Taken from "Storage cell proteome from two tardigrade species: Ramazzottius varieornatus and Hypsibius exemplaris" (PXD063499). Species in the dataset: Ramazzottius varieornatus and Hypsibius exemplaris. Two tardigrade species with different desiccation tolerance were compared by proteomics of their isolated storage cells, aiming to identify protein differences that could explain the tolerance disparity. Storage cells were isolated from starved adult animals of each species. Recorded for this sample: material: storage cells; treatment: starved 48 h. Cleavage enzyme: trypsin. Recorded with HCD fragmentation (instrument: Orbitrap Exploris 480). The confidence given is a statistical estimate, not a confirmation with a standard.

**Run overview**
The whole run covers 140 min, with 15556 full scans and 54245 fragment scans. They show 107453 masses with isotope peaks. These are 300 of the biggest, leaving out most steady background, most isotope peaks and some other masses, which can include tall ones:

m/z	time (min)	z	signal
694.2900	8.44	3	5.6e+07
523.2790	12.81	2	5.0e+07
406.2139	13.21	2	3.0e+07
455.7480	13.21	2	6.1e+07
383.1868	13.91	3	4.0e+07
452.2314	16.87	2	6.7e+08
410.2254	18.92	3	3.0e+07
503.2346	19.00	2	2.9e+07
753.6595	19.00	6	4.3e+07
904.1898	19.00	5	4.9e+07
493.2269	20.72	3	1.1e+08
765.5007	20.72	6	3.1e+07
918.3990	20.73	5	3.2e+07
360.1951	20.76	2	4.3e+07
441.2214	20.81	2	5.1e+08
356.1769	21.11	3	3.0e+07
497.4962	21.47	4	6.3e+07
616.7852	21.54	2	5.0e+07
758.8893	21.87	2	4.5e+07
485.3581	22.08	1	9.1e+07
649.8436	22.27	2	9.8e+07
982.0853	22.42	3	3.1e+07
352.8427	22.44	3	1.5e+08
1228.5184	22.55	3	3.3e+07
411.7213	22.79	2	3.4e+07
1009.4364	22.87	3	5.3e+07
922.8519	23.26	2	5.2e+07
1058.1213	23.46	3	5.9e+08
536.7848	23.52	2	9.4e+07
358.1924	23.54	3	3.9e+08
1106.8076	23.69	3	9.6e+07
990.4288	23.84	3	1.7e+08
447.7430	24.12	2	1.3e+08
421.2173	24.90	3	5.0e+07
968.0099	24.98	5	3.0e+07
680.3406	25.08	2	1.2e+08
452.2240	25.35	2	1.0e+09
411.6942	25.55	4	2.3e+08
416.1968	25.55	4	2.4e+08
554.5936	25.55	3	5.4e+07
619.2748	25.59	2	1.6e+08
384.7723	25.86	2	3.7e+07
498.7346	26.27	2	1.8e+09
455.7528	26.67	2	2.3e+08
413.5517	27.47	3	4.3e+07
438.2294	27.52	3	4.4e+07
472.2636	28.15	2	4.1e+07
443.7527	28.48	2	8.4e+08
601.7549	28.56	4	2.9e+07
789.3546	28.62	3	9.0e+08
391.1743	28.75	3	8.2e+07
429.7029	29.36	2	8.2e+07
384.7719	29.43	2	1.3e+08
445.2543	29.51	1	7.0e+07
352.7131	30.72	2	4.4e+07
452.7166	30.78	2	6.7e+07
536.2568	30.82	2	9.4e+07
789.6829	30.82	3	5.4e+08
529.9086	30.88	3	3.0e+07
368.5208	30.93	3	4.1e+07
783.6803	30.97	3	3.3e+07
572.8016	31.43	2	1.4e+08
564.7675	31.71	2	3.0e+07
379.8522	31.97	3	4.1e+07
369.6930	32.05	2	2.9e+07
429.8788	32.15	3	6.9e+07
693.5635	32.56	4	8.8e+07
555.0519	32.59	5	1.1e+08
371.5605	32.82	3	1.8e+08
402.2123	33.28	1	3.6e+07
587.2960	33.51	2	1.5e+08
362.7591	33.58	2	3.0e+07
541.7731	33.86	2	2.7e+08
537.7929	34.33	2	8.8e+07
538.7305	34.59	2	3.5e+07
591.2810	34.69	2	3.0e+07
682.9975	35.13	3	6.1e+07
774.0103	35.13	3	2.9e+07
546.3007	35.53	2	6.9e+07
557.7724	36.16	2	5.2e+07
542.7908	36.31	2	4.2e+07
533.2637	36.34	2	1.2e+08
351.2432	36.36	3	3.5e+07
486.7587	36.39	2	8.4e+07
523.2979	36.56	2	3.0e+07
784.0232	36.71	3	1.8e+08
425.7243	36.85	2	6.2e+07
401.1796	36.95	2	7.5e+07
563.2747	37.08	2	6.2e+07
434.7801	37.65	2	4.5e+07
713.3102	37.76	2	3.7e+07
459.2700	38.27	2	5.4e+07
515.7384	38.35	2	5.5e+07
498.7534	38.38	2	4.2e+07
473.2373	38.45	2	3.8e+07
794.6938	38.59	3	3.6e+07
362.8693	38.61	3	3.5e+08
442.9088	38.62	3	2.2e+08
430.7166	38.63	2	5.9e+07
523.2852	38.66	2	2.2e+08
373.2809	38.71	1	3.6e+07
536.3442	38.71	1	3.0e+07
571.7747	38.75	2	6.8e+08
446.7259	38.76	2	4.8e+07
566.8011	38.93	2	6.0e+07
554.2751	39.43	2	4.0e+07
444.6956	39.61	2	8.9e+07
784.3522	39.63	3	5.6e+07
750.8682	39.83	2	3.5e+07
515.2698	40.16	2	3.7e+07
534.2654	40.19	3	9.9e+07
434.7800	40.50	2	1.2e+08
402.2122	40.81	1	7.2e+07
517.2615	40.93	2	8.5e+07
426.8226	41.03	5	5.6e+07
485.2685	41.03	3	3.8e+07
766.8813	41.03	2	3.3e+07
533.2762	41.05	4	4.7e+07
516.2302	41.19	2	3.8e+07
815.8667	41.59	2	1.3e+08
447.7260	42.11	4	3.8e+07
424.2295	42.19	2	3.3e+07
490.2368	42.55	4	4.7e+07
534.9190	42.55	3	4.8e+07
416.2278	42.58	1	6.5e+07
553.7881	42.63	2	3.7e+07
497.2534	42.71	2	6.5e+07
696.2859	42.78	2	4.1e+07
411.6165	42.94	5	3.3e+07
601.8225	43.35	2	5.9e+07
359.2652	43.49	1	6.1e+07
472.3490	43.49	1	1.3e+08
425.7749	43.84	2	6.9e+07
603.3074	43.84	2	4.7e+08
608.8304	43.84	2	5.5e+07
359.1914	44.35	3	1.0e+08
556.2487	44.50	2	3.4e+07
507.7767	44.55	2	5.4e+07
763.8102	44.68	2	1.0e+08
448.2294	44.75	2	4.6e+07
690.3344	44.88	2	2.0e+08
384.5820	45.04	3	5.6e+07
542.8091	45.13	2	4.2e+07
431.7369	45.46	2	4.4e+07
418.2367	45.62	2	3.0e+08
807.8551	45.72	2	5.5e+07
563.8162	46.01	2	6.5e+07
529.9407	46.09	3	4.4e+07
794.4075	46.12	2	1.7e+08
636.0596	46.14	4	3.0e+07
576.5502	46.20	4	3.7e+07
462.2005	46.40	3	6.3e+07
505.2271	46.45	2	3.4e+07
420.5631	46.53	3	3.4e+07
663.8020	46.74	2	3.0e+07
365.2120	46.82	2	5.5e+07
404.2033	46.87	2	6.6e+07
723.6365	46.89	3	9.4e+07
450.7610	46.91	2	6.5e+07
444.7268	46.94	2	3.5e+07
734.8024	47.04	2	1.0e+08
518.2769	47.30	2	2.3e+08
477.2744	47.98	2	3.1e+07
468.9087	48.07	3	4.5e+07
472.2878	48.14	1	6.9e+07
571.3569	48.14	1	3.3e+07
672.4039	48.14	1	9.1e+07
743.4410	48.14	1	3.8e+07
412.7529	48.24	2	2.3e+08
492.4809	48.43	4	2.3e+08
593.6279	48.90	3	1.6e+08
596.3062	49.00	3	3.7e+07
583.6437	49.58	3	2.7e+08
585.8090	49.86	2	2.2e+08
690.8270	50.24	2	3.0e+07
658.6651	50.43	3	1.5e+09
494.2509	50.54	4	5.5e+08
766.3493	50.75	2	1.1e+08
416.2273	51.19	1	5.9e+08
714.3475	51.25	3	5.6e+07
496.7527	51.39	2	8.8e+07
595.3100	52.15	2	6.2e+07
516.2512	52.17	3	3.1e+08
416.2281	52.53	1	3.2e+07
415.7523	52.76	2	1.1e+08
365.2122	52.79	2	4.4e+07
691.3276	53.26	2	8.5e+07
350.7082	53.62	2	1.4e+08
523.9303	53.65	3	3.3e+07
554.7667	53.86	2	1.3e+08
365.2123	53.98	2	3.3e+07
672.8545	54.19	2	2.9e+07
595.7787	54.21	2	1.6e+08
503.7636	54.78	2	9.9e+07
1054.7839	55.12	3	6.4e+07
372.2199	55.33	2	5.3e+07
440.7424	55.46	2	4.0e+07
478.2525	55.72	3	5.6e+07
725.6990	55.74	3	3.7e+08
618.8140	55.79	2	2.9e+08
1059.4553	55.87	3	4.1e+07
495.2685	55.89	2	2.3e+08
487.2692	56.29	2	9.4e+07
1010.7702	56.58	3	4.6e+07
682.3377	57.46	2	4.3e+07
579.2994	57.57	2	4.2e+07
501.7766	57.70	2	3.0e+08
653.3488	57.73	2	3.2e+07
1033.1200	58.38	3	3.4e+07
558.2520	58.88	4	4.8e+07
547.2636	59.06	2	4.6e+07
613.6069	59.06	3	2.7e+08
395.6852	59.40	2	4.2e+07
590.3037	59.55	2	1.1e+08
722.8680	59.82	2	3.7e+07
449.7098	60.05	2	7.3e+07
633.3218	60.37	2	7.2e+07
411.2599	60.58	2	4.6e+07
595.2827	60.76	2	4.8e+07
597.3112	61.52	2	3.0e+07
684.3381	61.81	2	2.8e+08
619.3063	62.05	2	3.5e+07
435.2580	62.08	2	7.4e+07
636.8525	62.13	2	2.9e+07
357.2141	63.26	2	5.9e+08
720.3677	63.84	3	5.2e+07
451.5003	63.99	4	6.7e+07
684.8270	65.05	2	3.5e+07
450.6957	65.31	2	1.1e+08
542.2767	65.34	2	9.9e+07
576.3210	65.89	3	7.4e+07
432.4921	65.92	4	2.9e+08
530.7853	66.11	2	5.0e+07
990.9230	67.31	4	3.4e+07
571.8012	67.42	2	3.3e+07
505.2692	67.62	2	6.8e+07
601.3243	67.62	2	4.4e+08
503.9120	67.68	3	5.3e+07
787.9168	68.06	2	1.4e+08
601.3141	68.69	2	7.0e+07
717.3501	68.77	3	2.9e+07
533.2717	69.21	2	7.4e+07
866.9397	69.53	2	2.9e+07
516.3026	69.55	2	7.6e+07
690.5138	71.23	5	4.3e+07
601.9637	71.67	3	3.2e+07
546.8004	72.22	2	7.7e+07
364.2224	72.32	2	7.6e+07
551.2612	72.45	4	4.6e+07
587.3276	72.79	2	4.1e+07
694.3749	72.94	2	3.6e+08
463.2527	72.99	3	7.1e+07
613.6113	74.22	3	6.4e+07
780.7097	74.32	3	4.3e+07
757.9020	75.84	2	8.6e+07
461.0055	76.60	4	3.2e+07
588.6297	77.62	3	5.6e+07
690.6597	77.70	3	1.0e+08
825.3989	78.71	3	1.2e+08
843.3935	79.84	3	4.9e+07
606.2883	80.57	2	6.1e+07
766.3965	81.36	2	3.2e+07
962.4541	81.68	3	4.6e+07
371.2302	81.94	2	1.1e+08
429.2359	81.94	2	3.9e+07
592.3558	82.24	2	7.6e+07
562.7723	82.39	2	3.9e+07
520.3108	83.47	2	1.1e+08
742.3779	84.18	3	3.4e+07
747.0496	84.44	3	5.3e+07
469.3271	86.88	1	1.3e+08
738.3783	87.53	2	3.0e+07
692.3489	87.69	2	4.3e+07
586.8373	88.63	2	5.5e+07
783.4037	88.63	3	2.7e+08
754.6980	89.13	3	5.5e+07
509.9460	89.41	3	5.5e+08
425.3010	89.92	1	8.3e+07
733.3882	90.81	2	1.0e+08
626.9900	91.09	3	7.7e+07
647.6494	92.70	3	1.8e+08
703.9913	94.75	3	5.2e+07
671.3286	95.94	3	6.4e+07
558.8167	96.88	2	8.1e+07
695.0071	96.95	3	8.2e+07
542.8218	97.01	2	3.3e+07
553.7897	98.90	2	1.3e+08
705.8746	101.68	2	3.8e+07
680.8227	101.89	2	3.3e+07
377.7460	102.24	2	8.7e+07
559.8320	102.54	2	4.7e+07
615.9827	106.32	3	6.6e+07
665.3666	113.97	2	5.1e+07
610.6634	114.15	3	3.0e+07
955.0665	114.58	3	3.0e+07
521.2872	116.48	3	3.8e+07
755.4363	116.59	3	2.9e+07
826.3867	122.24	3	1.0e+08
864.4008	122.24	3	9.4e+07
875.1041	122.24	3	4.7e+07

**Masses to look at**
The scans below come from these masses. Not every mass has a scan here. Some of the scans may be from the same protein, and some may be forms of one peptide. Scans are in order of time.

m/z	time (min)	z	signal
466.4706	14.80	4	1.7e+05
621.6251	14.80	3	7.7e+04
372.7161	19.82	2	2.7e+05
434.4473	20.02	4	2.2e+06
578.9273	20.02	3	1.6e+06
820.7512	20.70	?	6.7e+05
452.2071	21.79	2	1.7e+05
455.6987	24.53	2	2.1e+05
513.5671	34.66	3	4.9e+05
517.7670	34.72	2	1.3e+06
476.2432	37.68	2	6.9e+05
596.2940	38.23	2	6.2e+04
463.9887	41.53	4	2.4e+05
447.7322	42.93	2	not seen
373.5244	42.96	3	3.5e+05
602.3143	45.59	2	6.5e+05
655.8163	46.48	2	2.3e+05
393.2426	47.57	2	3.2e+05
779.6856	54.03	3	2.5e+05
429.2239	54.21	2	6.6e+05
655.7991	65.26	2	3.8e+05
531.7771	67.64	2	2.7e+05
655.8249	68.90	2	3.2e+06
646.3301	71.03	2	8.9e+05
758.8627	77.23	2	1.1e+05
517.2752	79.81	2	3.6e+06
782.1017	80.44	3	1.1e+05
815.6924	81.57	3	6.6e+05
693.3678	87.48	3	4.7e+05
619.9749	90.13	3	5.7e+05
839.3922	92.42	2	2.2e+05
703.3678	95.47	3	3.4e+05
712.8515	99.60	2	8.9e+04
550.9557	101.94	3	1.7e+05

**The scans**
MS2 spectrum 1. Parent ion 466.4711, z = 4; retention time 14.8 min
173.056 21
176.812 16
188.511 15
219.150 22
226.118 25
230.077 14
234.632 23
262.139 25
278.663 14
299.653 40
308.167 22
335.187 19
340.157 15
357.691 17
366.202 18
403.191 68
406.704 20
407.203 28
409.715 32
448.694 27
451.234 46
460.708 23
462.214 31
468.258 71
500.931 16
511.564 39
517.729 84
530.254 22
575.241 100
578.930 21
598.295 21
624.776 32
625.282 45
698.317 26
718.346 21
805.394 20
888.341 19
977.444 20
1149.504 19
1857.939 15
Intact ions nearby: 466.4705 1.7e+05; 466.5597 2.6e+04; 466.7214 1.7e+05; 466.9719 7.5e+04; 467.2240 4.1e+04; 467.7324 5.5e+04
Fragment assignments: internal-DG (173.056) | b4-17^2 (226.118) | internal-DGG (230.077) | b4^2 (234.632) | y2 (262.139) | b5-17^2 (299.653) | b5^2 (308.167) | y7^2 (403.191) | b7-17^2 (406.704) | b4-17 (451.234) | y8^2 (460.708) | precursor-17^4 (462.214) | b4 (468.258) | y14^3 (511.564) | y10^2 (517.729) | y4-17 (530.254) | y11^2 (575.241) | y16^3 (578.930) | b5-17 (598.295) | y12^2 (624.776) | y12^2 isotope (625.282) | y13^2 (698.317) | y6 (718.346) | y7 (805.394) | y9 (977.444)
Shortlist:
  KTTHFVDGGDSGNREDK 0.99
From: Large ribosomal subunit protein uL30 (RvY_10818-1, A0A1D1VG27)

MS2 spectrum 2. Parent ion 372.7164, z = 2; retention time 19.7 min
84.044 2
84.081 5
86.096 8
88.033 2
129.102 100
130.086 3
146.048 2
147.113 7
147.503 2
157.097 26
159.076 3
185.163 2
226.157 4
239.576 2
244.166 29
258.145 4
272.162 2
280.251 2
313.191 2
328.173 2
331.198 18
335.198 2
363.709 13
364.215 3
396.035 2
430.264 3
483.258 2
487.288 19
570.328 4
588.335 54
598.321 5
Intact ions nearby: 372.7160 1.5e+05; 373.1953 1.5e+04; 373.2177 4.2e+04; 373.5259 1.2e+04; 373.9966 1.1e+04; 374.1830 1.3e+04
Fragment assignments: imm. K-17 (84.081) | a2 (129.102) | y1-17 (130.086) | y1 (147.113) | b2 (157.097) | internal-TG (159.076) | y2-18 (226.157) | y2 (244.166) | b3 (258.145) | y3-18 (313.191) | y3 (331.198) | y7-18^2 (335.198) | precursor-18^2 (363.709) | y4 (430.264) | b6-18 (483.258) | y5 (487.288) | y6-18 (570.328) | y6 (588.335) | b7 (598.321)
Shortlist:
  GVTGVSPK 0.99
From: Large ribosomal subunit protein uL30 (RvY_10818-1, A0A1D1VG27)

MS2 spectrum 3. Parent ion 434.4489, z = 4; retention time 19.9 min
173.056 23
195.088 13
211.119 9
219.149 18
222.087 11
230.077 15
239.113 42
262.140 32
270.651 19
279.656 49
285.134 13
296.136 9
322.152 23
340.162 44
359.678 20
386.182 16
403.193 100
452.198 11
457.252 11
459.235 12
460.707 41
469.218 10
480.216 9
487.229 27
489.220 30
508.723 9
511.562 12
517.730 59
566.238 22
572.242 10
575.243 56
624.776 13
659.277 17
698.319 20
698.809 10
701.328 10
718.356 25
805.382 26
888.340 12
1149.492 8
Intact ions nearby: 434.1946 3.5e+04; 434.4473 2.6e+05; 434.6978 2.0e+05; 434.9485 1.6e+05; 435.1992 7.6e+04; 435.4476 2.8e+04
Compared with scan 1, this peptide measures about 128.09 Da lighter. Shared peaks include that scan's y7, y7^2, y8^2, y10^2, y11^2, y12^2, y13^2 and y14^3. Shifted by that mass: that scan's b4 to 340.162 (b3 here).
Fragment assignments: internal-DG (173.056) | internal-TH-28 (211.119) | internal-DGG (230.077) | internal-TH (239.113) | y2 (262.140) | internal-HF (285.134) | b3-18 (322.152) | b3 (340.162) | y6^2 (359.678) | internal-THF (386.182) | y7^2 (403.193) | y8-17^2 (452.198) | a4 (459.235) | y8^2 (460.707) | b4-18 (469.218) | y9-18^2 (480.216) | b4 (487.229) | y9^2 (489.220) | y10-18^2 (508.723) | y14^3 (511.562) | y10^2 (517.730) | y11-18^2 (566.238) | y11^2 (575.243) | y12^2 (624.776) | y13^2 (698.319) | b6 (701.328) | y6 (718.356) | y7 (805.382) | y11 (1149.492)
Shortlist:
  TTHFVDGGDSGNREDK 0.99
From: Large ribosomal subunit protein uL30 (RvY_10818-1, A0A1D1VG27)

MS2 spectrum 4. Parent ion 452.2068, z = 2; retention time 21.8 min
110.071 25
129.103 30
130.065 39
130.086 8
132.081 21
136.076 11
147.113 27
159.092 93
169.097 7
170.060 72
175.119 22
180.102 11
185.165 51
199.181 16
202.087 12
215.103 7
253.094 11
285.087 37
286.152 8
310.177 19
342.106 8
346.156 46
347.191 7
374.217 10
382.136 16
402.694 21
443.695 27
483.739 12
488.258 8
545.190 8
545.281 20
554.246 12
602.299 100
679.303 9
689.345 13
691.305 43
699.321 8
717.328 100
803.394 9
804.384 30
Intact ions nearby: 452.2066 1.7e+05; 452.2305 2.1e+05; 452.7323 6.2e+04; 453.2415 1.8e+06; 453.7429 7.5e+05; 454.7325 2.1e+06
Fragment assignments: imm. W (159.092) | y1 (175.119) | y2-17 (286.152) | y3 (374.217) | precursor-17^2 (443.695) | y4 (488.258) | y5 (545.281) | y6 (602.299) | y7-18 (699.321) | y7 (717.328)
Shortlist:
  WDGGNAQR 0.99
From: FABP4 (RvY_03638-1, A0A1D1USF8)

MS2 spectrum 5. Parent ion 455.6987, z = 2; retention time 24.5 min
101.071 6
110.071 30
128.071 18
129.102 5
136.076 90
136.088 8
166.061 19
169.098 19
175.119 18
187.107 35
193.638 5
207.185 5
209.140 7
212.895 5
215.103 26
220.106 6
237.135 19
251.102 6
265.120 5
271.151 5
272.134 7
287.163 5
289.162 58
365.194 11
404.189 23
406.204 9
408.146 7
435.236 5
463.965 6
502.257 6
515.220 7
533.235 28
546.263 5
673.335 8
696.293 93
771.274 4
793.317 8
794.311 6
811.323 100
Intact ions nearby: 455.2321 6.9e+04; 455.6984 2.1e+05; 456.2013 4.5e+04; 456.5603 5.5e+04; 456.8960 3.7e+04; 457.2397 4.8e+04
Fragment assignments: imm. Y (136.076) | y1 (175.119) | a2 (187.107) | b2 (215.103) | y2-18 (271.151) | y2-17 (272.134) | y2 (289.162) | y3 (404.189) | y4-18 (515.220) | y4 (533.235) | y5 (696.293) | y6-18 (793.317) | y6 (811.323)
Shortlist:
  VDYEDNR 0.99
From: glutathione transferase (RvY_00931-1, A0A1D1ULP6)

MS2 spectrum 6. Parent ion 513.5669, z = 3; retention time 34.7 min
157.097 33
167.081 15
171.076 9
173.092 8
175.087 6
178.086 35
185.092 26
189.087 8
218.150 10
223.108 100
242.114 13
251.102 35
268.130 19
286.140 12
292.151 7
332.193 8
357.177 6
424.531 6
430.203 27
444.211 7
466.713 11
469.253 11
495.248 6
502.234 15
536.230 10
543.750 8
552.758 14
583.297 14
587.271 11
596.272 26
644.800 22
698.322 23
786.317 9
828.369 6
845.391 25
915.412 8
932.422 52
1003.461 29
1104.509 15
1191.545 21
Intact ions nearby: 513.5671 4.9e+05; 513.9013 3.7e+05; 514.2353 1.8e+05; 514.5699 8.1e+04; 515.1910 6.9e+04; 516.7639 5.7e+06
Fragment assignments: internal-SP-28 (157.097) | internal-SP-18 (167.081) | internal-ST-18 (171.076) | internal-TA (173.092) | internal-SP (185.092) | internal-ST (189.087) | y2 (218.150) | a2 (223.108) | b2 (251.102) | internal-PST-18 (268.130) | internal-PST (286.140) | y5^2 (292.151) | y3 (332.193) | internal-PSTA (357.177) | y12^3 (430.203) | internal-PSTAS (444.211) | y8^2 (466.713) | y4 (469.253) | y9^2 (502.234) | y10-18^2 (543.750) | y10^2 (552.758) | y5 (583.297) | y11-18^2 (587.271) | y11^2 (596.272) | y12^2 (644.800) | y6 (698.322) | y7-17 (828.369) | y7 (845.391) | y8 (932.422) | y9 (1003.461) | y10 (1104.509) | y11 (1191.545)
Shortlist:
  YSPSTASFDNHNAK 0.99
From: CUB domain-containing protein (RvY_03858-1, A0A1D1UWK5)

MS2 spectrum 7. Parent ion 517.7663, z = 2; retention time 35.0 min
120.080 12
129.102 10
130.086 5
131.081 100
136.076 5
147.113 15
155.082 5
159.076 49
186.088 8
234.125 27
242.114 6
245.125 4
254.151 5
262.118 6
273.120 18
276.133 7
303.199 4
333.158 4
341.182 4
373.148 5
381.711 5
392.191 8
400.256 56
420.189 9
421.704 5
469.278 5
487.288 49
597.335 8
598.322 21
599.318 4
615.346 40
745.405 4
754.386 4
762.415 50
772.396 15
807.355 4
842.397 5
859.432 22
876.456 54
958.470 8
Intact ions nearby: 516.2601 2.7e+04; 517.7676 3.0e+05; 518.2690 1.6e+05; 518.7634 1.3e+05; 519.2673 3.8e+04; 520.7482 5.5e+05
Fragment assignments: imm. F (120.080) | y1-18 (129.102) | y1-17 (130.086) | a2 (131.081) | y1 (147.113) | internal-PG (155.082) | b2 (159.076) | internal-AN (186.088) | internal-NF-28 (234.125) | internal-SPG (242.114) | a3 (245.125) | internal-PGV (254.151) | internal-NF (262.118) | b3 (273.120) | internal-FQ (276.133) | y3 (303.199) | internal-ANF (333.158) | internal-SPGV (341.182) | y7^2 (381.711) | a4 (392.191) | y4 (400.256) | b4 (420.189) | y5-18 (469.278) | y5 (487.288) | y6-18 (597.335) | y6-17 (598.322) | y6 (615.346) | y7 (762.415) | y8-17 (859.432) | y8 (876.456)
Shortlist:
  SANFQSPGVK 0.99
From: WAP domain-containing protein (RvY_07360, A0A1D1V1U9)

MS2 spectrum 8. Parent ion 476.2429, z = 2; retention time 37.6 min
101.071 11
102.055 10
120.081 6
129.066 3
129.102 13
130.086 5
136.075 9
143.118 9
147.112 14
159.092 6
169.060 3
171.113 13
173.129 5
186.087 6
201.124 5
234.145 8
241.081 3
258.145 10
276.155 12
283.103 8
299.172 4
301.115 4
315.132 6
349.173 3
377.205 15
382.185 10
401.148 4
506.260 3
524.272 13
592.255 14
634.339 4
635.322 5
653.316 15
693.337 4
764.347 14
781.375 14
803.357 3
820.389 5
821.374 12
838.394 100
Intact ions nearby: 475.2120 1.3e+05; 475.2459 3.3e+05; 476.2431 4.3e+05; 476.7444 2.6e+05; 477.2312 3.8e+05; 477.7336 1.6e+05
Fragment assignments: imm. Q (101.071) | imm. E (102.055) | imm. F (120.081) | y1-18 (129.102) | y1-17 (130.086) | a2 (143.118) | y1 (147.112) | b2 (171.113) | internal-GQ (186.087) | y2-18 (258.145) | y2 (276.155) | b3 (299.172) | internal-GQE (315.132) | y3 (377.205) | y6-18^2 (382.185) | y4-18 (506.260) | y4 (524.272) | y5 (653.316) | y6-17 (764.347) | y6 (781.375) | y7-18 (820.389) | y7-17 (821.374) | y7 (838.394)
Shortlist:
  IGQEFTEK 0.99
From: FABP4 (RvY_03638-1, A0A1D1USF8)

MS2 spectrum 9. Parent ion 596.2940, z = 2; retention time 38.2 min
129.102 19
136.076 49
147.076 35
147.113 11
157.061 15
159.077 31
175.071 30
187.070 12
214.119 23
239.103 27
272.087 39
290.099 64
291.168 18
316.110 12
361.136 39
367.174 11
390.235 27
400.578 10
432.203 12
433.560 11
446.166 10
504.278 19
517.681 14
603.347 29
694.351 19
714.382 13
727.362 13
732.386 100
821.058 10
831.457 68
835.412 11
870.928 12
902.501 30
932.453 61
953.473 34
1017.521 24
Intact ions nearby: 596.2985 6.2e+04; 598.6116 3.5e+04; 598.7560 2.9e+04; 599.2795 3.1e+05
Fragment assignments: y1-18 (129.102) | a2 (147.076) | y1 (147.113) | b2-18 (157.061) | internal-DA-28 (159.077) | b2 (175.071) | internal-DA (187.070) | internal-VN (214.119) | b3-18 (272.087) | b3 (290.099) | y3 (291.168) | b4 (361.136) | y4 (390.235) | y5 (504.278) | y6 (603.347) | y7-18 (714.382) | y7 (732.386) | y8 (831.457) | y9 (902.501) | y10 (1017.521)
Shortlist:
  SSDAVEVNVGSK 0.99
From: GMP synthase (glutamine-hydrolyzing) (RvY_11358-1, A0A1D1VFV8)

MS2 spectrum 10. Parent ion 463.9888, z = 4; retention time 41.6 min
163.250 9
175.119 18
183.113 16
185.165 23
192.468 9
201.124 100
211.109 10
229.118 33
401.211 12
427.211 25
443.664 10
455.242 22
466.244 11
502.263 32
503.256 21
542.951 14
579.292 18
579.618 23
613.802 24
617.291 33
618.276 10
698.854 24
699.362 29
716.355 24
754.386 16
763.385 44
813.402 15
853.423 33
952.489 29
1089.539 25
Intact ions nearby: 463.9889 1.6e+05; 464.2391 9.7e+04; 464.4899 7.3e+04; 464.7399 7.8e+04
Fragment assignments: y1 (175.119) | a2 (201.124) | b2-18 (211.109) | b2 (229.118) | y3 (401.211) | y7^2 (427.211) | y12^3 (466.244) | y4 (502.263) | y10^2 (613.802) | y5 (617.291) | y12^2 (698.854) | y12^2 isotope (699.362) | y6 (716.355) | y13-18^2 (754.386) | y13^2 (763.385) | y7 (853.423) | y8 (952.489) | y9 (1089.539)
Shortlist:
  VEVEGLHHVHVDTPER 0.99
From: AB hydrolase-1 domain-containing protein (RvY_04026-1, A0A1D1UX56)

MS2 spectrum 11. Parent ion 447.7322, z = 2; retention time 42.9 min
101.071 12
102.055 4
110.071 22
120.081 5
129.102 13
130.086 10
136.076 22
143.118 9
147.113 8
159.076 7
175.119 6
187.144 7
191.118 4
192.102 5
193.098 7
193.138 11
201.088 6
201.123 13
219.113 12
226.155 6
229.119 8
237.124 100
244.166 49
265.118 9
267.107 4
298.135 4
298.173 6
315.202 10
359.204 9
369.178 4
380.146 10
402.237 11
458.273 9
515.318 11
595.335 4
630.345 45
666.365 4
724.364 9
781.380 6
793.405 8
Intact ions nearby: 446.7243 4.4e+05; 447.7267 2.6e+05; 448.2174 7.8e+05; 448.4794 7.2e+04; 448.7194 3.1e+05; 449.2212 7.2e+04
Fragment assignments: y1-18 (129.102) | y1-17 (130.086) | imm. Y (136.076) | y1 (147.113) | internal-SA (159.076) | internal-IS (201.123) | y2-18 (226.155) | internal-DI (229.119) | a2 (237.124) | y2 (244.166) | b2 (265.118) | y3-17 (298.173) | y3 (315.202) | b3 (380.146) | y4 (402.237) | y5 (515.318) | y6 (630.345) | y7 (793.405)
Shortlist:
  TYDISAPK 0.99
From: CUB domain-containing protein (RvY_03858-1, A0A1D1UWK5)

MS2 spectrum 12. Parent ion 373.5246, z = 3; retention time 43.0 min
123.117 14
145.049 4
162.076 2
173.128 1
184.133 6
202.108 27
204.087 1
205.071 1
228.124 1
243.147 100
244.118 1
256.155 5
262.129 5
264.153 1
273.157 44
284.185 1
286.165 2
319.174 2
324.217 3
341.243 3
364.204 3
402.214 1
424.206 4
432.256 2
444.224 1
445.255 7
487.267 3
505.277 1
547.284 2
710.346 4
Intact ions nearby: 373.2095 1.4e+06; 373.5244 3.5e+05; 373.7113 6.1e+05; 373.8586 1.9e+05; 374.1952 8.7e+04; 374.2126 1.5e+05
Fragment assignments: y3 (319.174) | y7^2 (424.206) | y4 (432.256) | y5 (547.284) | y6 (710.346)
Shortlist:
  ASIHYDLSGR 0.90
From: RRM domain-containing protein (RvY_02983-1, A0A1D1ULK1)

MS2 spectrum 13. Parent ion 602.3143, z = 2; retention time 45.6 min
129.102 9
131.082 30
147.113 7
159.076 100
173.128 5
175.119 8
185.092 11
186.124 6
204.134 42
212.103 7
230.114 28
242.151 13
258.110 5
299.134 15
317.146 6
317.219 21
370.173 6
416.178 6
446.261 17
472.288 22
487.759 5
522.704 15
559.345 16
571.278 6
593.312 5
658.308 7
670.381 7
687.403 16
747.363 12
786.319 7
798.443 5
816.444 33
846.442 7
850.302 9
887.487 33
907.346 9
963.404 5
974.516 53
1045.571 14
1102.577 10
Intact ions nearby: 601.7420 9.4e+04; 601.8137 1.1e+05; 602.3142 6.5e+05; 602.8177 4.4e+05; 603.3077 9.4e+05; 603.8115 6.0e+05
Fragment assignments: y1-18 (129.102) | a2 (131.082) | y1 (147.113) | b2 (159.076) | y2-18 (186.124) | y2 (204.134) | b3-18 (212.103) | b3 (230.114) | internal-QI (242.151) | internal-EQ (258.110) | b4-18 (299.134) | b4 (317.146) | y3 (317.219) | b5-18 (370.173) | internal-SAEQ (416.178) | y4 (446.261) | y9^2 (487.759) | y5 (559.345) | precursor-18^2 (593.312) | y6-17 (670.381) | y6 (687.403) | y7-18 (798.443) | y7 (816.444) | y8 (887.487) | y9 (974.516) | y11 (1102.577)
Shortlist:
  TGASAEQIEIGK 0.99
From: FABP4 (RvY_03638-1, A0A1D1USF8)

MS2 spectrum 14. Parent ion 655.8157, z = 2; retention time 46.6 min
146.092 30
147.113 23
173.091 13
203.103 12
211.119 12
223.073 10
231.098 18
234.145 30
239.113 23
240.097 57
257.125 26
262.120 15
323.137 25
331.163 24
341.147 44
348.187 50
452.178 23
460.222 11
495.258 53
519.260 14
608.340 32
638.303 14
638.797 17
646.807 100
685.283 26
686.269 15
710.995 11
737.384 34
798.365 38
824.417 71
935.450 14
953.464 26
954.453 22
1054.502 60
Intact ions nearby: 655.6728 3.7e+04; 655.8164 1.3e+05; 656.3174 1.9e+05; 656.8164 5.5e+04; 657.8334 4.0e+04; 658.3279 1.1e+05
Fragment assignments: y1 (147.113) | internal-TE-28 (203.103) | internal-TE (231.098) | y2 (234.145) | b2-18 (239.113) | b2-17 (240.097) | b2 (257.125) | internal-FN (262.120) | y3-17 (331.163) | b3-17 (341.147) | y3 (348.187) | y4 (495.258) | y5 (608.340) | precursor-18^2 (646.807) | b6-18 (685.283) | b6-17 (686.269) | y6 (737.384) | b7-18 (798.365) | y7 (824.417) | y8-18 (935.450) | y8 (953.464) | y9 (1054.502)
Shortlist:
  QQTESEIFNSK 0.99
From: AB hydrolase-1 domain-containing protein (RvY_04026-1, A0A1D1UX56)

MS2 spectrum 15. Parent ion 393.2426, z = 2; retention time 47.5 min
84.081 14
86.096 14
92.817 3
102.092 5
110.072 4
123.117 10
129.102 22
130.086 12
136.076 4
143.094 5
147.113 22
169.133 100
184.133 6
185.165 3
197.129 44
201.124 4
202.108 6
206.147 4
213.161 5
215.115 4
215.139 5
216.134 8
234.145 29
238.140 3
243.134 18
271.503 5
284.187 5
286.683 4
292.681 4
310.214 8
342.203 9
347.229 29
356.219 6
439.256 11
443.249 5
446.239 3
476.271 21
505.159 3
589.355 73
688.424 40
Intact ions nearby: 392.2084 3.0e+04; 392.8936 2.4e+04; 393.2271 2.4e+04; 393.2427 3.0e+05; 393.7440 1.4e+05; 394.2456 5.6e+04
Fragment assignments: imm. K-17 (84.081) | imm. L/I (86.096) | y1-18 (129.102) | y1-17 (130.086) | y1 (147.113) | a2 (169.133) | internal-VI-28 (185.165) | b2 (197.129) | internal-LS (201.124) | internal-VI (213.161) | internal-IE-28 (215.139) | y2-18 (216.134) | y2 (234.145) | internal-IE (243.134) | b3 (310.214) | internal-VIE (342.203) | y3 (347.229) | internal-IEL (356.219) | b4 (439.256) | internal-IELS (443.249) | y4 (476.271) | y5 (589.355) | y6 (688.424)
Shortlist:
  PVIELSK 0.99
From: FABP4 (RvY_03638-1, A0A1D1USF8)

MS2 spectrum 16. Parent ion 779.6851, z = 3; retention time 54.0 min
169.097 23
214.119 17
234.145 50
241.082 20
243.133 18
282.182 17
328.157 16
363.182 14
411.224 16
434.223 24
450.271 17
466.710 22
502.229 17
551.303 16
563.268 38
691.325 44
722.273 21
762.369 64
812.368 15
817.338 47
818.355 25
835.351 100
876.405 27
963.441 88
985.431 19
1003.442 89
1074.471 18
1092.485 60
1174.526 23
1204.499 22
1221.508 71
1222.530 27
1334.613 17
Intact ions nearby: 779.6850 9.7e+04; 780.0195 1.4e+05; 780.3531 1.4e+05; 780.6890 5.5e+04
Fragment assignments: internal-AP (169.097) | y2 (234.145) | internal-IE (243.133) | internal-PAI (282.182) | y3 (363.182) | internal-PAIE (411.224) | y4 (434.223) | y5 (563.268) | y6 (691.325) | y7 (762.369) | b8-18 (817.338) | b8 (835.351) | y8 (876.405) | y9 (963.441) | b10-18 (985.431) | b10 (1003.442) | y10-18 (1074.471) | y10 (1092.485) | y11-17 (1204.499) | y11 (1221.508) | y12 (1334.613)
Shortlist:
  LASM[Oxidation]EDTAPAIEESNAQEAESK 0.99
From: Chitin-binding type-2 domain-containing protein (RvY_16178-1, A0A1D1VXI7)

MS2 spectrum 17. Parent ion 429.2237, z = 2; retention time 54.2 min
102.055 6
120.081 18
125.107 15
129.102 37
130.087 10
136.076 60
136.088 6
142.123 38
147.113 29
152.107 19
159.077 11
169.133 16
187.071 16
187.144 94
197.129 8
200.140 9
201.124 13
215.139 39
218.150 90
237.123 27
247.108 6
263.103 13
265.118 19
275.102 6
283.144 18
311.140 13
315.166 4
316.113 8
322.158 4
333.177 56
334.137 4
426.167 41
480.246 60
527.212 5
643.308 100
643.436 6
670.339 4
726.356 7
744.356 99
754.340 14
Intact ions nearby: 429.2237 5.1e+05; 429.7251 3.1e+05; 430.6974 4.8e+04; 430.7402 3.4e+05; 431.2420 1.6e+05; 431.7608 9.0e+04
Fragment assignments: imm. F (120.081) | y1-18 (129.102) | y1-17 (130.087) | imm. Y (136.076) | y1 (147.113) | internal-DA-28 (159.077) | internal-DA (187.071) | a2 (187.144) | b2-18 (197.129) | y2-18 (200.140) | y2-17 (201.124) | b2 (215.139) | y2 (218.150) | internal-TY-28 (237.123) | internal-TY-18 (247.108) | internal-FD (263.103) | internal-TY (265.118) | internal-YF-28 (283.144) | internal-YF (311.140) | y3-18 (315.166) | y5^2 (322.158) | y3 (333.177) | internal-FDA (334.137) | internal-YFD (426.167) | y4 (480.246) | internal-TYFD (527.212) | y5 (643.308) | y6 (744.356)
Shortlist:
  LTYFDAK 0.99
From: glutathione transferase (RvY_00931-1, A0A1D1ULP6)

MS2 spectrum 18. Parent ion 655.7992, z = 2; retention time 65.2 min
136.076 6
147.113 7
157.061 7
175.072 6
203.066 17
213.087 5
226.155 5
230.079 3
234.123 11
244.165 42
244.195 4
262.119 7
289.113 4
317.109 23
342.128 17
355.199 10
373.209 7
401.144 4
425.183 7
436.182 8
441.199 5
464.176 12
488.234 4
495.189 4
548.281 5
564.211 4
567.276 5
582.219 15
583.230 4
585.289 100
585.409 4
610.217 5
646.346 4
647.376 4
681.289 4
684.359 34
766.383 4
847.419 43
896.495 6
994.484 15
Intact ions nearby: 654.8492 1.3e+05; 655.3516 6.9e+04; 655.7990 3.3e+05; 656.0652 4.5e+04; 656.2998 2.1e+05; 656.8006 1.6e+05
Fragment assignments: imm. Y (136.076) | y1 (147.113) | a2 (175.072) | b2 (203.066) | internal-PD (213.087) | y2-18 (226.155) | internal-DN (230.079) | internal-NF-28 (234.123) | y2 (244.165) | internal-NF (262.119) | a3 (289.113) | b3 (317.109) | internal-PDE (342.128) | y3-18 (355.199) | y3 (373.209) | internal-NFY (425.183) | a4 (436.182) | internal-VPDE (441.199) | b4 (464.176) | y4 (488.234) | y5-18 (567.276) | y5 (585.289) | b5-17 (610.217) | y6 (684.359) | y7 (847.419) | y8 (994.484)
Shortlist:
  SDNFYVPDEPK 0.99
From: Large ribosomal subunit protein uL30 (RvY_10818-1, A0A1D1VG27)

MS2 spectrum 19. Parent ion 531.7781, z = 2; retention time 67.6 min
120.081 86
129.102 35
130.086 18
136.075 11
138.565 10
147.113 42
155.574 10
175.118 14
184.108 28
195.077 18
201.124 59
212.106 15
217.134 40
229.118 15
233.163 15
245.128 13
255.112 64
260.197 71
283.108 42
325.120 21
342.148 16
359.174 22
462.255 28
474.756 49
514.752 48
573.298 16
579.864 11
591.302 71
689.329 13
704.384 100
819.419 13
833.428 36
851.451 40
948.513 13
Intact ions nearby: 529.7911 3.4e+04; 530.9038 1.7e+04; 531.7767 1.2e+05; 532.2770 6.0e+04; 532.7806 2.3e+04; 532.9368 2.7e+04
Fragment assignments: imm. F (120.081) | y1-18 (129.102) | y1-17 (130.086) | y1 (147.113) | a2 (184.108) | b2-17 (195.077) | internal-DL-28 (201.124) | b2 (212.106) | internal-PF-28 (217.134) | internal-DL (229.118) | internal-PF (245.128) | y2 (260.197) | b3-17 (342.148) | b3 (359.174) | y4 (462.255) | y8^2 (474.756) | y5-18 (573.298) | y5 (591.302) | y6 (704.384) | y7-18 (833.428) | y7 (851.451) | y8 (948.513)
Shortlist:
  NPFLESDLK 0.99
From: pyridoxal 5'-phosphate synthase (RvY_10704-1, A0A1D1VFP1)

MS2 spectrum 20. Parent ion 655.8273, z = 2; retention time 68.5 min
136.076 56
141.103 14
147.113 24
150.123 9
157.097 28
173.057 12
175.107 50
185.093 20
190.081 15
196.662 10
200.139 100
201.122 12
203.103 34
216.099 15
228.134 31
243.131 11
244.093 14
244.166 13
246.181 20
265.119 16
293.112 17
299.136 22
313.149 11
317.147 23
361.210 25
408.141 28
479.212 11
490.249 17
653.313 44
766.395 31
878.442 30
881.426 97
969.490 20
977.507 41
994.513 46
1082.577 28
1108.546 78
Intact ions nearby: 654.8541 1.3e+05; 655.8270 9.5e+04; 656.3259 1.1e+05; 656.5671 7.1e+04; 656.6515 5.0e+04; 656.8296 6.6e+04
Fragment assignments: imm. Y (136.076) | y1 (147.113) | a2 (175.107) | b2-18 (185.093) | internal-NI-28 (200.139) | b2 (203.103) | internal-TN (216.099) | internal-NI (228.134) | y2 (246.181) | internal-YE-28 (265.119) | internal-YE (293.112) | b3-18 (299.136) | b3 (317.147) | y3 (361.210) | internal-YED (408.141) | y4 (490.249) | y5 (653.313) | y6 (766.395) | y7 (881.426) | y8 (994.513) | y9 (1108.546)
Shortlist:
  TTNIDIYEDVK 0.99
From: Uncharacterized protein (RvY_01211, A0A1D1UJG4)

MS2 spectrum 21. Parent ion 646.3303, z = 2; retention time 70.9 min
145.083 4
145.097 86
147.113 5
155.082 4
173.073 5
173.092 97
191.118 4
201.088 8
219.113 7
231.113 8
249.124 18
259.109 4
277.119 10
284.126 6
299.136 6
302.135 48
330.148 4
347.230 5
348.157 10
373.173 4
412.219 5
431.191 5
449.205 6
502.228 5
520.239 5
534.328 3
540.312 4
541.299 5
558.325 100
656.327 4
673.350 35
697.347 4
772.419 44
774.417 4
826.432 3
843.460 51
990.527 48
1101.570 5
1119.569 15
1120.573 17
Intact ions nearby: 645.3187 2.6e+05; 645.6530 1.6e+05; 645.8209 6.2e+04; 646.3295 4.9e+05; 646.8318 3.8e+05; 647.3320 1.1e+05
Fragment assignments: a2 (145.097) | y1 (147.113) | b2-18 (155.082) | b2 (173.092) | internal-FA-28 (191.118) | internal-AE (201.088) | internal-FA (219.113) | internal-EF-28 (249.124) | internal-EF-18 (259.109) | internal-EF (277.119) | b3-18 (284.126) | internal-PNS (299.136) | b3 (302.135) | y3 (347.230) | internal-AEF (348.157) | internal-PNSL (412.219) | b4-18 (431.191) | b4 (449.205) | b5-18 (502.228) | b5 (520.239) | y5-18 (540.312) | y5-17 (541.299) | y5 (558.325) | y6-17 (656.327) | y6 (673.350) | y7 (772.419) | y8-17 (826.432) | y8 (843.460) | y9 (990.527) | y10 (1119.569) | y10 isotope (1120.573)
Shortlist:
  TAEFAVDPNSLK 0.99
From: Uncharacterized protein (RvY_12906, A0A1D1VQ64)

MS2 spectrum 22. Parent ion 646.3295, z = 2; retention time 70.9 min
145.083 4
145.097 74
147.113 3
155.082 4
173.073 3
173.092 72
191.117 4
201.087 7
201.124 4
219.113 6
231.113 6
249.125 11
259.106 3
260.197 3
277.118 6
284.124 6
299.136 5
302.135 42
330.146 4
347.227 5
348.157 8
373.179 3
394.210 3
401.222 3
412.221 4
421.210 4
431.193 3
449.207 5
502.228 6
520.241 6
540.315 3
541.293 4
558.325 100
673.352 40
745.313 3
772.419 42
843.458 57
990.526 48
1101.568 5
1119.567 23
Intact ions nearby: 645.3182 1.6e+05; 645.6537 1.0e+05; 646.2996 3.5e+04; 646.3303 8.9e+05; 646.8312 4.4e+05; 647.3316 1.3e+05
Same precursor as scan 21 and at about the same time. The peaks in common include that scan's y1, y3, y5, y6, y7, y8, y9 and y10.
Fragment assignments: a2 (145.097) | y1 (147.113) | b2-18 (155.082) | b2 (173.092) | internal-FA-28 (191.117) | internal-AE (201.087) | internal-SL (201.124) | internal-FA (219.113) | internal-EF-28 (249.125) | internal-EF-18 (259.106) | y2 (260.197) | internal-EF (277.118) | b3-18 (284.124) | internal-PNS (299.136) | b3 (302.135) | internal-AEF-18 (330.146) | y3 (347.227) | internal-AEF (348.157) | internal-PNSL (412.221) | a4 (421.210) | b4-18 (431.193) | b4 (449.207) | b5-18 (502.228) | b5 (520.241) | y5-18 (540.315) | y5-17 (541.293) | y5 (558.325) | y6 (673.352) | y7 (772.419) | y8 (843.458) | y9 (990.526) | y10-18 (1101.568) | y10 (1119.567)
Shortlist:
  TAEFAVDPNSLK 0.99
From: Uncharacterized protein (RvY_12906, A0A1D1VQ64)

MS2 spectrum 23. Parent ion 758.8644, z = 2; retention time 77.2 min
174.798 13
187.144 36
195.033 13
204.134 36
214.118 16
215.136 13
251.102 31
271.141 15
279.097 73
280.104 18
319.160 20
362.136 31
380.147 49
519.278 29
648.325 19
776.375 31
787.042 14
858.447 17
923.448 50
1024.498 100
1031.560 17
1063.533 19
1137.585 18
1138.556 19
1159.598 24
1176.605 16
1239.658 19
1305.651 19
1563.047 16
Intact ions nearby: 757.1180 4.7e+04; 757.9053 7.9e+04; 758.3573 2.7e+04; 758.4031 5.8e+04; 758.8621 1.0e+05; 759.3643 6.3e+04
Fragment assignments: y2 (204.134) | a2 (251.102) | b2 (279.097) | y3 (319.160) | b3-18 (362.136) | b3 (380.147) | y5 (519.278) | y6 (648.325) | y7 (776.375) | y8 (923.448) | y9 (1024.498) | y10 (1137.585)
Shortlist:
  YDTLTFQETVDGK 0.99
From: CUB domain-containing protein (RvY_03858-1, A0A1D1UWK5)

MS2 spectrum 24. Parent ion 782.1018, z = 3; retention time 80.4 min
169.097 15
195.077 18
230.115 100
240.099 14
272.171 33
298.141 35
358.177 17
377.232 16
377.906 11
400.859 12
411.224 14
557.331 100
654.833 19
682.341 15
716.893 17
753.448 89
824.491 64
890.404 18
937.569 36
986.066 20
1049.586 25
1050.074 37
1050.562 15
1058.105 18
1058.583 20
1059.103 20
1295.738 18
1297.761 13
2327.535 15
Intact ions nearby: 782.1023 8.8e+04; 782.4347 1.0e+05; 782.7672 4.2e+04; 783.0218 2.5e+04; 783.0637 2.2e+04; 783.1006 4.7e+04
Fragment assignments: internal-AP (169.097) | b2 (230.115) | internal-PAE (298.141) | b3 (358.177) | y7^2 (377.232) | internal-PAEL (411.224) | y5 (557.331) | b12^2 (654.833) | y14^2 (716.893) | y7 (753.448) | y8 (824.491) | y9 (937.569) | b9 (1049.586) | y20^2 (1058.105) | y13 (1295.738)
Shortlist:
  TQQQVLLTHGDSVIAPVPAELK 0.90
From: GMP synthase (glutamine-hydrolyzing) (RvY_11358-1, A0A1D1VFV8)

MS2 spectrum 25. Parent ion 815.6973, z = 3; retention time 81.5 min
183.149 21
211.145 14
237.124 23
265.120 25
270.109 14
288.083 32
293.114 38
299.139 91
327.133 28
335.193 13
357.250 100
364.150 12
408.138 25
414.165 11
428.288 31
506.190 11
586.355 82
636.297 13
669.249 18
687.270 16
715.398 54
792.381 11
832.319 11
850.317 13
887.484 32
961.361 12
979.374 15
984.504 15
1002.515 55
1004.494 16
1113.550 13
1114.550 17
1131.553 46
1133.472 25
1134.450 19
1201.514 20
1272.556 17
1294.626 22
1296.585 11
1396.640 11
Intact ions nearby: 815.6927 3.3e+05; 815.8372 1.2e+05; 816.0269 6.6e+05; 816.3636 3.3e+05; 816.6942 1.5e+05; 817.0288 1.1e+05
Fragment assignments: internal-PI-28 (183.149) | internal-PI (211.145) | internal-TY-28 (237.124) | internal-TY (265.120) | internal-YE (293.114) | a2 (299.139) | b2 (327.133) | y3 (357.250) | internal-YEA (364.150) | internal-YED (408.138) | b3 (414.165) | y4 (428.288) | y6 (586.355) | b6-18 (669.249) | b6 (687.270) | y7 (715.398) | b7-18 (832.319) | b7 (850.317) | y9 (887.484) | b8-18 (961.361) | b8 (979.374) | y10-18 (984.504) | y10 (1002.515) | y11-18 (1113.550) | y11-18 isotope (1114.550) | y11 (1131.553) | y12 (1294.626)
Shortlist:
  YYSDGTYEATYEDATEGTAPIK 0.90
From: Uncharacterized protein (RvY_12906, A0A1D1VQ64)

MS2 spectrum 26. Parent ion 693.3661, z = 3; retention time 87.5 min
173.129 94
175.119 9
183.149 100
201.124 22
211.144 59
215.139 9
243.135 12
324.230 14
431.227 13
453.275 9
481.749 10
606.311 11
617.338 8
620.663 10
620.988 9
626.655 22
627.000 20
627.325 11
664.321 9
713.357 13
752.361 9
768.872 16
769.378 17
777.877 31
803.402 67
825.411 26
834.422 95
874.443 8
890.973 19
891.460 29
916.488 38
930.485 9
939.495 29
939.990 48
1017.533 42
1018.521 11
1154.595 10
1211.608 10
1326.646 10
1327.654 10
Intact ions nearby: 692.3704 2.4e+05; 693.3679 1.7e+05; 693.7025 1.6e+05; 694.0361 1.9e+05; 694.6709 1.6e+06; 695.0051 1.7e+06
Fragment assignments: a2 (173.129) | y1 (175.119) | internal-LP-28 (183.149) | b2 (201.124) | internal-LP (211.144) | internal-TI (215.139) | internal-LE (243.135) | internal-LPI (324.230) | internal-PILE (453.275) | y12^2 (606.311) | y6 (617.338) | y14^2 (713.357) | y15-18^2 (768.872) | y15-18^2 isotope (769.378) | y15^2 (777.877) | y8 (803.402) | y16-18^2 (825.411) | y16^2 (834.422) | y17^2 (890.973) | y9 (916.488) | y18-18^2 (930.485) | y18^2 (939.495) | y18^2 isotope (939.990) | y10 (1017.533) | y11 (1154.595) | y12 (1211.608) | y13 (1326.646) | y13 isotope (1327.654)
Shortlist:
  SLPILEVDGHTIGESNAIGR 0.99
From: glutathione transferase (RvY_00931-1, A0A1D1ULP6)

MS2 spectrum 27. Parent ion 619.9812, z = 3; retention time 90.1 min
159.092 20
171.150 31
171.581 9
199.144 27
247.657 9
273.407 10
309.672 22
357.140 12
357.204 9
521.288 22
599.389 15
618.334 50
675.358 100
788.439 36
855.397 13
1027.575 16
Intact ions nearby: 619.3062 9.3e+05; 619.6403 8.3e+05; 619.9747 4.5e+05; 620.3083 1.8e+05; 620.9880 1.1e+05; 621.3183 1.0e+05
Fragment assignments: imm. W (159.092) | a2 (171.150) | b2 (199.144) | y5^2 (309.672) | internal-PDGS (357.140) | y4 (521.288) | y5 (618.334) | y6 (675.358) | y7 (788.439) | b8 (855.397)
Shortlist:
  VVNPDGSWSQLGPAQFR 0.90
From: Uncharacterized protein (RvY_12906, A0A1D1VQ64)

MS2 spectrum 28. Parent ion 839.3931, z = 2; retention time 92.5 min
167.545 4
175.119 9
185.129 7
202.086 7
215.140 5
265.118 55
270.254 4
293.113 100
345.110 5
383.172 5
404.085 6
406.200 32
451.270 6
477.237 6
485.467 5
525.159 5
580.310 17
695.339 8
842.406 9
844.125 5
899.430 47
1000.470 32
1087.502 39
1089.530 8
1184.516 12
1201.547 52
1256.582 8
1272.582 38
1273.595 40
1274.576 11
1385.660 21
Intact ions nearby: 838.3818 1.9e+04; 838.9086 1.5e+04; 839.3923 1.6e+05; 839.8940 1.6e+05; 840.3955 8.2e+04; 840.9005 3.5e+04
Fragment assignments: y1 (175.119) | internal-LA (185.129) | a2 (265.118) | b2 (293.113) | b3 (406.200) | y3 (451.270) | b4 (477.237) | y4 (580.310) | y5 (695.339) | y6 (842.406) | y7 (899.430) | y8 (1000.470) | y9 (1087.502) | y10-17 (1184.516) | y10 (1201.547) | y11 (1272.582) | y11 isotope (1273.595) | y12 (1385.660)
Shortlist:
  YELANSTGFDEYLR 0.99
From: FABP4 (RvY_03638-1, A0A1D1USF8)

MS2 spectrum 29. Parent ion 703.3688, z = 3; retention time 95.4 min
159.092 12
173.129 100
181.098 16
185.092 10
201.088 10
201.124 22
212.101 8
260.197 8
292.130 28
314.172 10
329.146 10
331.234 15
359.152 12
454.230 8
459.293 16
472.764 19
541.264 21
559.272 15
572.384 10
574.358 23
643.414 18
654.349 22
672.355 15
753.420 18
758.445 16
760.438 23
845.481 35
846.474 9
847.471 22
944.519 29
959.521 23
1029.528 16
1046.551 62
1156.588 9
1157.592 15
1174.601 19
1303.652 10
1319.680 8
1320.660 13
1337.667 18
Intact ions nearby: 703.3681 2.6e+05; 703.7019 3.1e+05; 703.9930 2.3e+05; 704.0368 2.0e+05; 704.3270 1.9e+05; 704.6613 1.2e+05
Fragment assignments: a2 (173.129) | internal-AE (201.088) | b2 (201.124) | y2 (260.197) | internal-YQ (292.130) | internal-AEI (314.172) | y3 (331.234) | y4 (459.293) | b6-18 (541.264) | b6 (559.272) | y5 (572.384) | y6 (643.414) | b7-18 (654.349) | b7 (672.355) | b8-18 (753.420) | y7 (758.445) | y8 (845.481) | y9 (959.521) | y10-17 (1029.528) | y10 (1046.551) | y11-18 (1156.588) | y11-17 (1157.592) | y11 (1174.601) | y12-17 (1320.660) | y12 (1337.667)
Shortlist:
  SLGTAEIVYQSNSDALQALK 0.99
From: RRM domain-containing protein (RvY_02983-1, A0A1D1ULK1)
Probably mixed in: VDNFETTEDDPSWSINIK, 3+, precursor 703.99. Ions: b3 (329.146) | y5 (574.358) | y6 (760.438) | y7 (847.471) | y8 (944.519)

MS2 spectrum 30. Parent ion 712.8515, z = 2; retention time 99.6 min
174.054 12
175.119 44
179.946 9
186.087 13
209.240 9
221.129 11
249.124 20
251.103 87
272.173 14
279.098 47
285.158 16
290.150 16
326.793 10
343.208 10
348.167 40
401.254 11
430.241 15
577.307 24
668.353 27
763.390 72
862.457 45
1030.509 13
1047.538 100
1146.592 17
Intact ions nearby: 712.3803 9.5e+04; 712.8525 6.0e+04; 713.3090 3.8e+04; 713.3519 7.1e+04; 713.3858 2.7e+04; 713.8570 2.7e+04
Fragment assignments: y1 (175.119) | internal-GQ (186.087) | a2 (251.103) | y2 (272.173) | b2 (279.098) | internal-VGQ (285.158) | y3 (343.208) | y4 (430.241) | y5 (577.307) | y6 (763.390) | y7 (862.457) | y9-17 (1030.509) | y9 (1047.538)
Shortlist:
  DYVGQVWFSAPR 0.99
From: Uncharacterized protein (RvY_12906, A0A1D1VQ64)

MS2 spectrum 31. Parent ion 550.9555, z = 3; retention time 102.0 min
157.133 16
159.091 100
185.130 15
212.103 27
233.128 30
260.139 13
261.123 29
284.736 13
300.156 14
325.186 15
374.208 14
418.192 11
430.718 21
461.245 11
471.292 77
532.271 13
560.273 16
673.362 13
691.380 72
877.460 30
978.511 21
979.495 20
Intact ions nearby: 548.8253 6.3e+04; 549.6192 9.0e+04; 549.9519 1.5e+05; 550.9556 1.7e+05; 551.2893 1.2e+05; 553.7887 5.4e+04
Fragment assignments: a2 (157.133) | imm. W (159.091) | b2 (185.130) | internal-PN (212.103) | internal-PY-28 (233.128) | internal-PY (261.123) | b3 (300.156) | internal-PNL (325.186) | internal-PYI (374.208) | y7-17^2 (430.718) | y4 (471.292) | b5 (560.273) | b6 (673.362) | y6 (691.380) | y7 (877.460) | y8 (978.511)
Shortlist:
  LADPYITWGYPNLK 0.99
From: Large ribosomal subunit protein uL30 (RvY_10818-1, A0A1D1VG27)

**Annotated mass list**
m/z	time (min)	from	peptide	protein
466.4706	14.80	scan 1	KTTHFVDGGDSGNREDK	Large ribosomal subunit protein uL30 (A0A1D1VG27)
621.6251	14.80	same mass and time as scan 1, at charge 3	KTTHFVDGGDSGNREDK	Large ribosomal subunit protein uL30 (A0A1D1VG27)
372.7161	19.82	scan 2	GVTGVSPK	Large ribosomal subunit protein uL30 (A0A1D1VG27)
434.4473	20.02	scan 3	TTHFVDGGDSGNREDK	Large ribosomal subunit protein uL30 (A0A1D1VG27)
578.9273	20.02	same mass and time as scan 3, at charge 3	TTHFVDGGDSGNREDK	Large ribosomal subunit protein uL30 (A0A1D1VG27)
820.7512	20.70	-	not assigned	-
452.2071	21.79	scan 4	WDGGNAQR	FABP4 (A0A1D1USF8)
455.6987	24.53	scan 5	VDYEDNR	glutathione transferase (A0A1D1ULP6)
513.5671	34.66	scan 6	YSPSTASFDNHNAK	CUB domain-containing protein (A0A1D1UWK5)
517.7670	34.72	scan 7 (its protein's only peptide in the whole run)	SANFQSPGVK	WAP domain-containing protein (A0A1D1V1U9) (rests on one peptide)
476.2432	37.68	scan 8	IGQEFTEK	FABP4 (A0A1D1USF8)
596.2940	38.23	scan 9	SSDAVEVNVGSK	GMP synthase (glutamine-hydrolyzing) (A0A1D1VFV8)
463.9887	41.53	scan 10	VEVEGLHHVHVDTPER	AB hydrolase-1 domain-containing protein (A0A1D1UX56)
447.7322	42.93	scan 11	TYDISAPK	CUB domain-containing protein (A0A1D1UWK5)
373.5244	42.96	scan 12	ASIHYDLSGR	RRM domain-containing protein (A0A1D1ULK1)
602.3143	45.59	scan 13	TGASAEQIEIGK	FABP4 (A0A1D1USF8)
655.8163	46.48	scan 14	QQTESEIFNSK	AB hydrolase-1 domain-containing protein (A0A1D1UX56)
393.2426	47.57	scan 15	PVIELSK	FABP4 (A0A1D1USF8)
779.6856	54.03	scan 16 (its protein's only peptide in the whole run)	LASM[Oxidation]EDTAPAIEESNAQEAESK	Chitin-binding type-2 domain-containing protein (A0A1D1VXI7) (rests on one peptide)
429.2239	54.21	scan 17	LTYFDAK	glutathione transferase (A0A1D1ULP6)
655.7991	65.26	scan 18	SDNFYVPDEPK	Large ribosomal subunit protein uL30 (A0A1D1VG27)
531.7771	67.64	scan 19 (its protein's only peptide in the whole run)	NPFLESDLK	pyridoxal 5'-phosphate synthase (A0A1D1VFP1) (rests on one peptide)
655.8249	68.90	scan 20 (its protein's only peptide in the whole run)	TTNIDIYEDVK	Uncharacterized protein (A0A1D1UJG4) (rests on one peptide)
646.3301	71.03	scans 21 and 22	TAEFAVDPNSLK	Uncharacterized protein (A0A1D1VQ64)
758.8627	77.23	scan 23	YDTLTFQETVDGK	CUB domain-containing protein (A0A1D1UWK5)
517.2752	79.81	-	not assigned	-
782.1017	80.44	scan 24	TQQQVLLTHGDSVIAPVPAELK	GMP synthase (glutamine-hydrolyzing) (A0A1D1VFV8)
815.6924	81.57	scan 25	YYSDGTYEATYEDATEGTAPIK	Uncharacterized protein (A0A1D1VQ64)
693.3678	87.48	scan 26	SLPILEVDGHTIGESNAIGR	glutathione transferase (A0A1D1ULP6)
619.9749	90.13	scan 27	VVNPDGSWSQLGPAQFR	Uncharacterized protein (A0A1D1VQ64)
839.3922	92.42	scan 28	YELANSTGFDEYLR	FABP4 (A0A1D1USF8)
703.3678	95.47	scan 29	SLGTAEIVYQSNSDALQALK	RRM domain-containing protein (A0A1D1ULK1)
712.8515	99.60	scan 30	DYVGQVWFSAPR	Uncharacterized protein (A0A1D1VQ64)
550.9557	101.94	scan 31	LADPYITWGYPNLK	Large ribosomal subunit protein uL30 (A0A1D1VG27)

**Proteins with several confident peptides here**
- Scans 1, 2, 3, 18 and 31: 5 peptides of Large ribosomal subunit protein uL30 (RvY_10818-1, A0A1D1VG27). These scans cover residues 108-118, 127-134, 165-178 and 253-269 of its 278 residues.
- Scans 4, 8, 13, 15 and 28: 5 peptides of FABP4 (RvY_03638-1, A0A1D1USF8). These scans cover residues 10-23, 25-36, 40-46, 68-75 and 122-129 of its 134 residues.
- Scans 5, 17 and 26: 3 peptides of glutathione transferase (RvY_00931-1, A0A1D1ULP6). These scans cover residues 7-13, 28-34 and 51-70 of its 209 residues.
- Scans 6, 11 and 23: 3 peptides of CUB domain-containing protein (RvY_03858-1, A0A1D1UWK5). These scans cover residues 246-258, 355-368 and 462-469 of its 600 residues.
- Scans 9 and 24: 2 peptides of GMP synthase (glutamine-hydrolyzing) (RvY_11358-1, A0A1D1VFV8). These scans cover residues 26-37 and 178-199 of its 732 residues.
- Scans 10 and 14: 2 peptides of AB hydrolase-1 domain-containing protein (RvY_04026-1, A0A1D1UX56). These scans cover residues 162-172 and 274-289 of its 299 residues.
- Scans 12 and 29: 2 peptides of RRM domain-containing protein (RvY_02983-1, A0A1D1ULK1). These scans cover residues 134-163 of its 279 residues.
- Scans 21, 22, 25, 27 and 30: 4 peptides of Uncharacterized protein (RvY_12906, A0A1D1VQ64). These scans cover residues 12-33, 52-63, 80-96 and 110-121 of its 121 residues.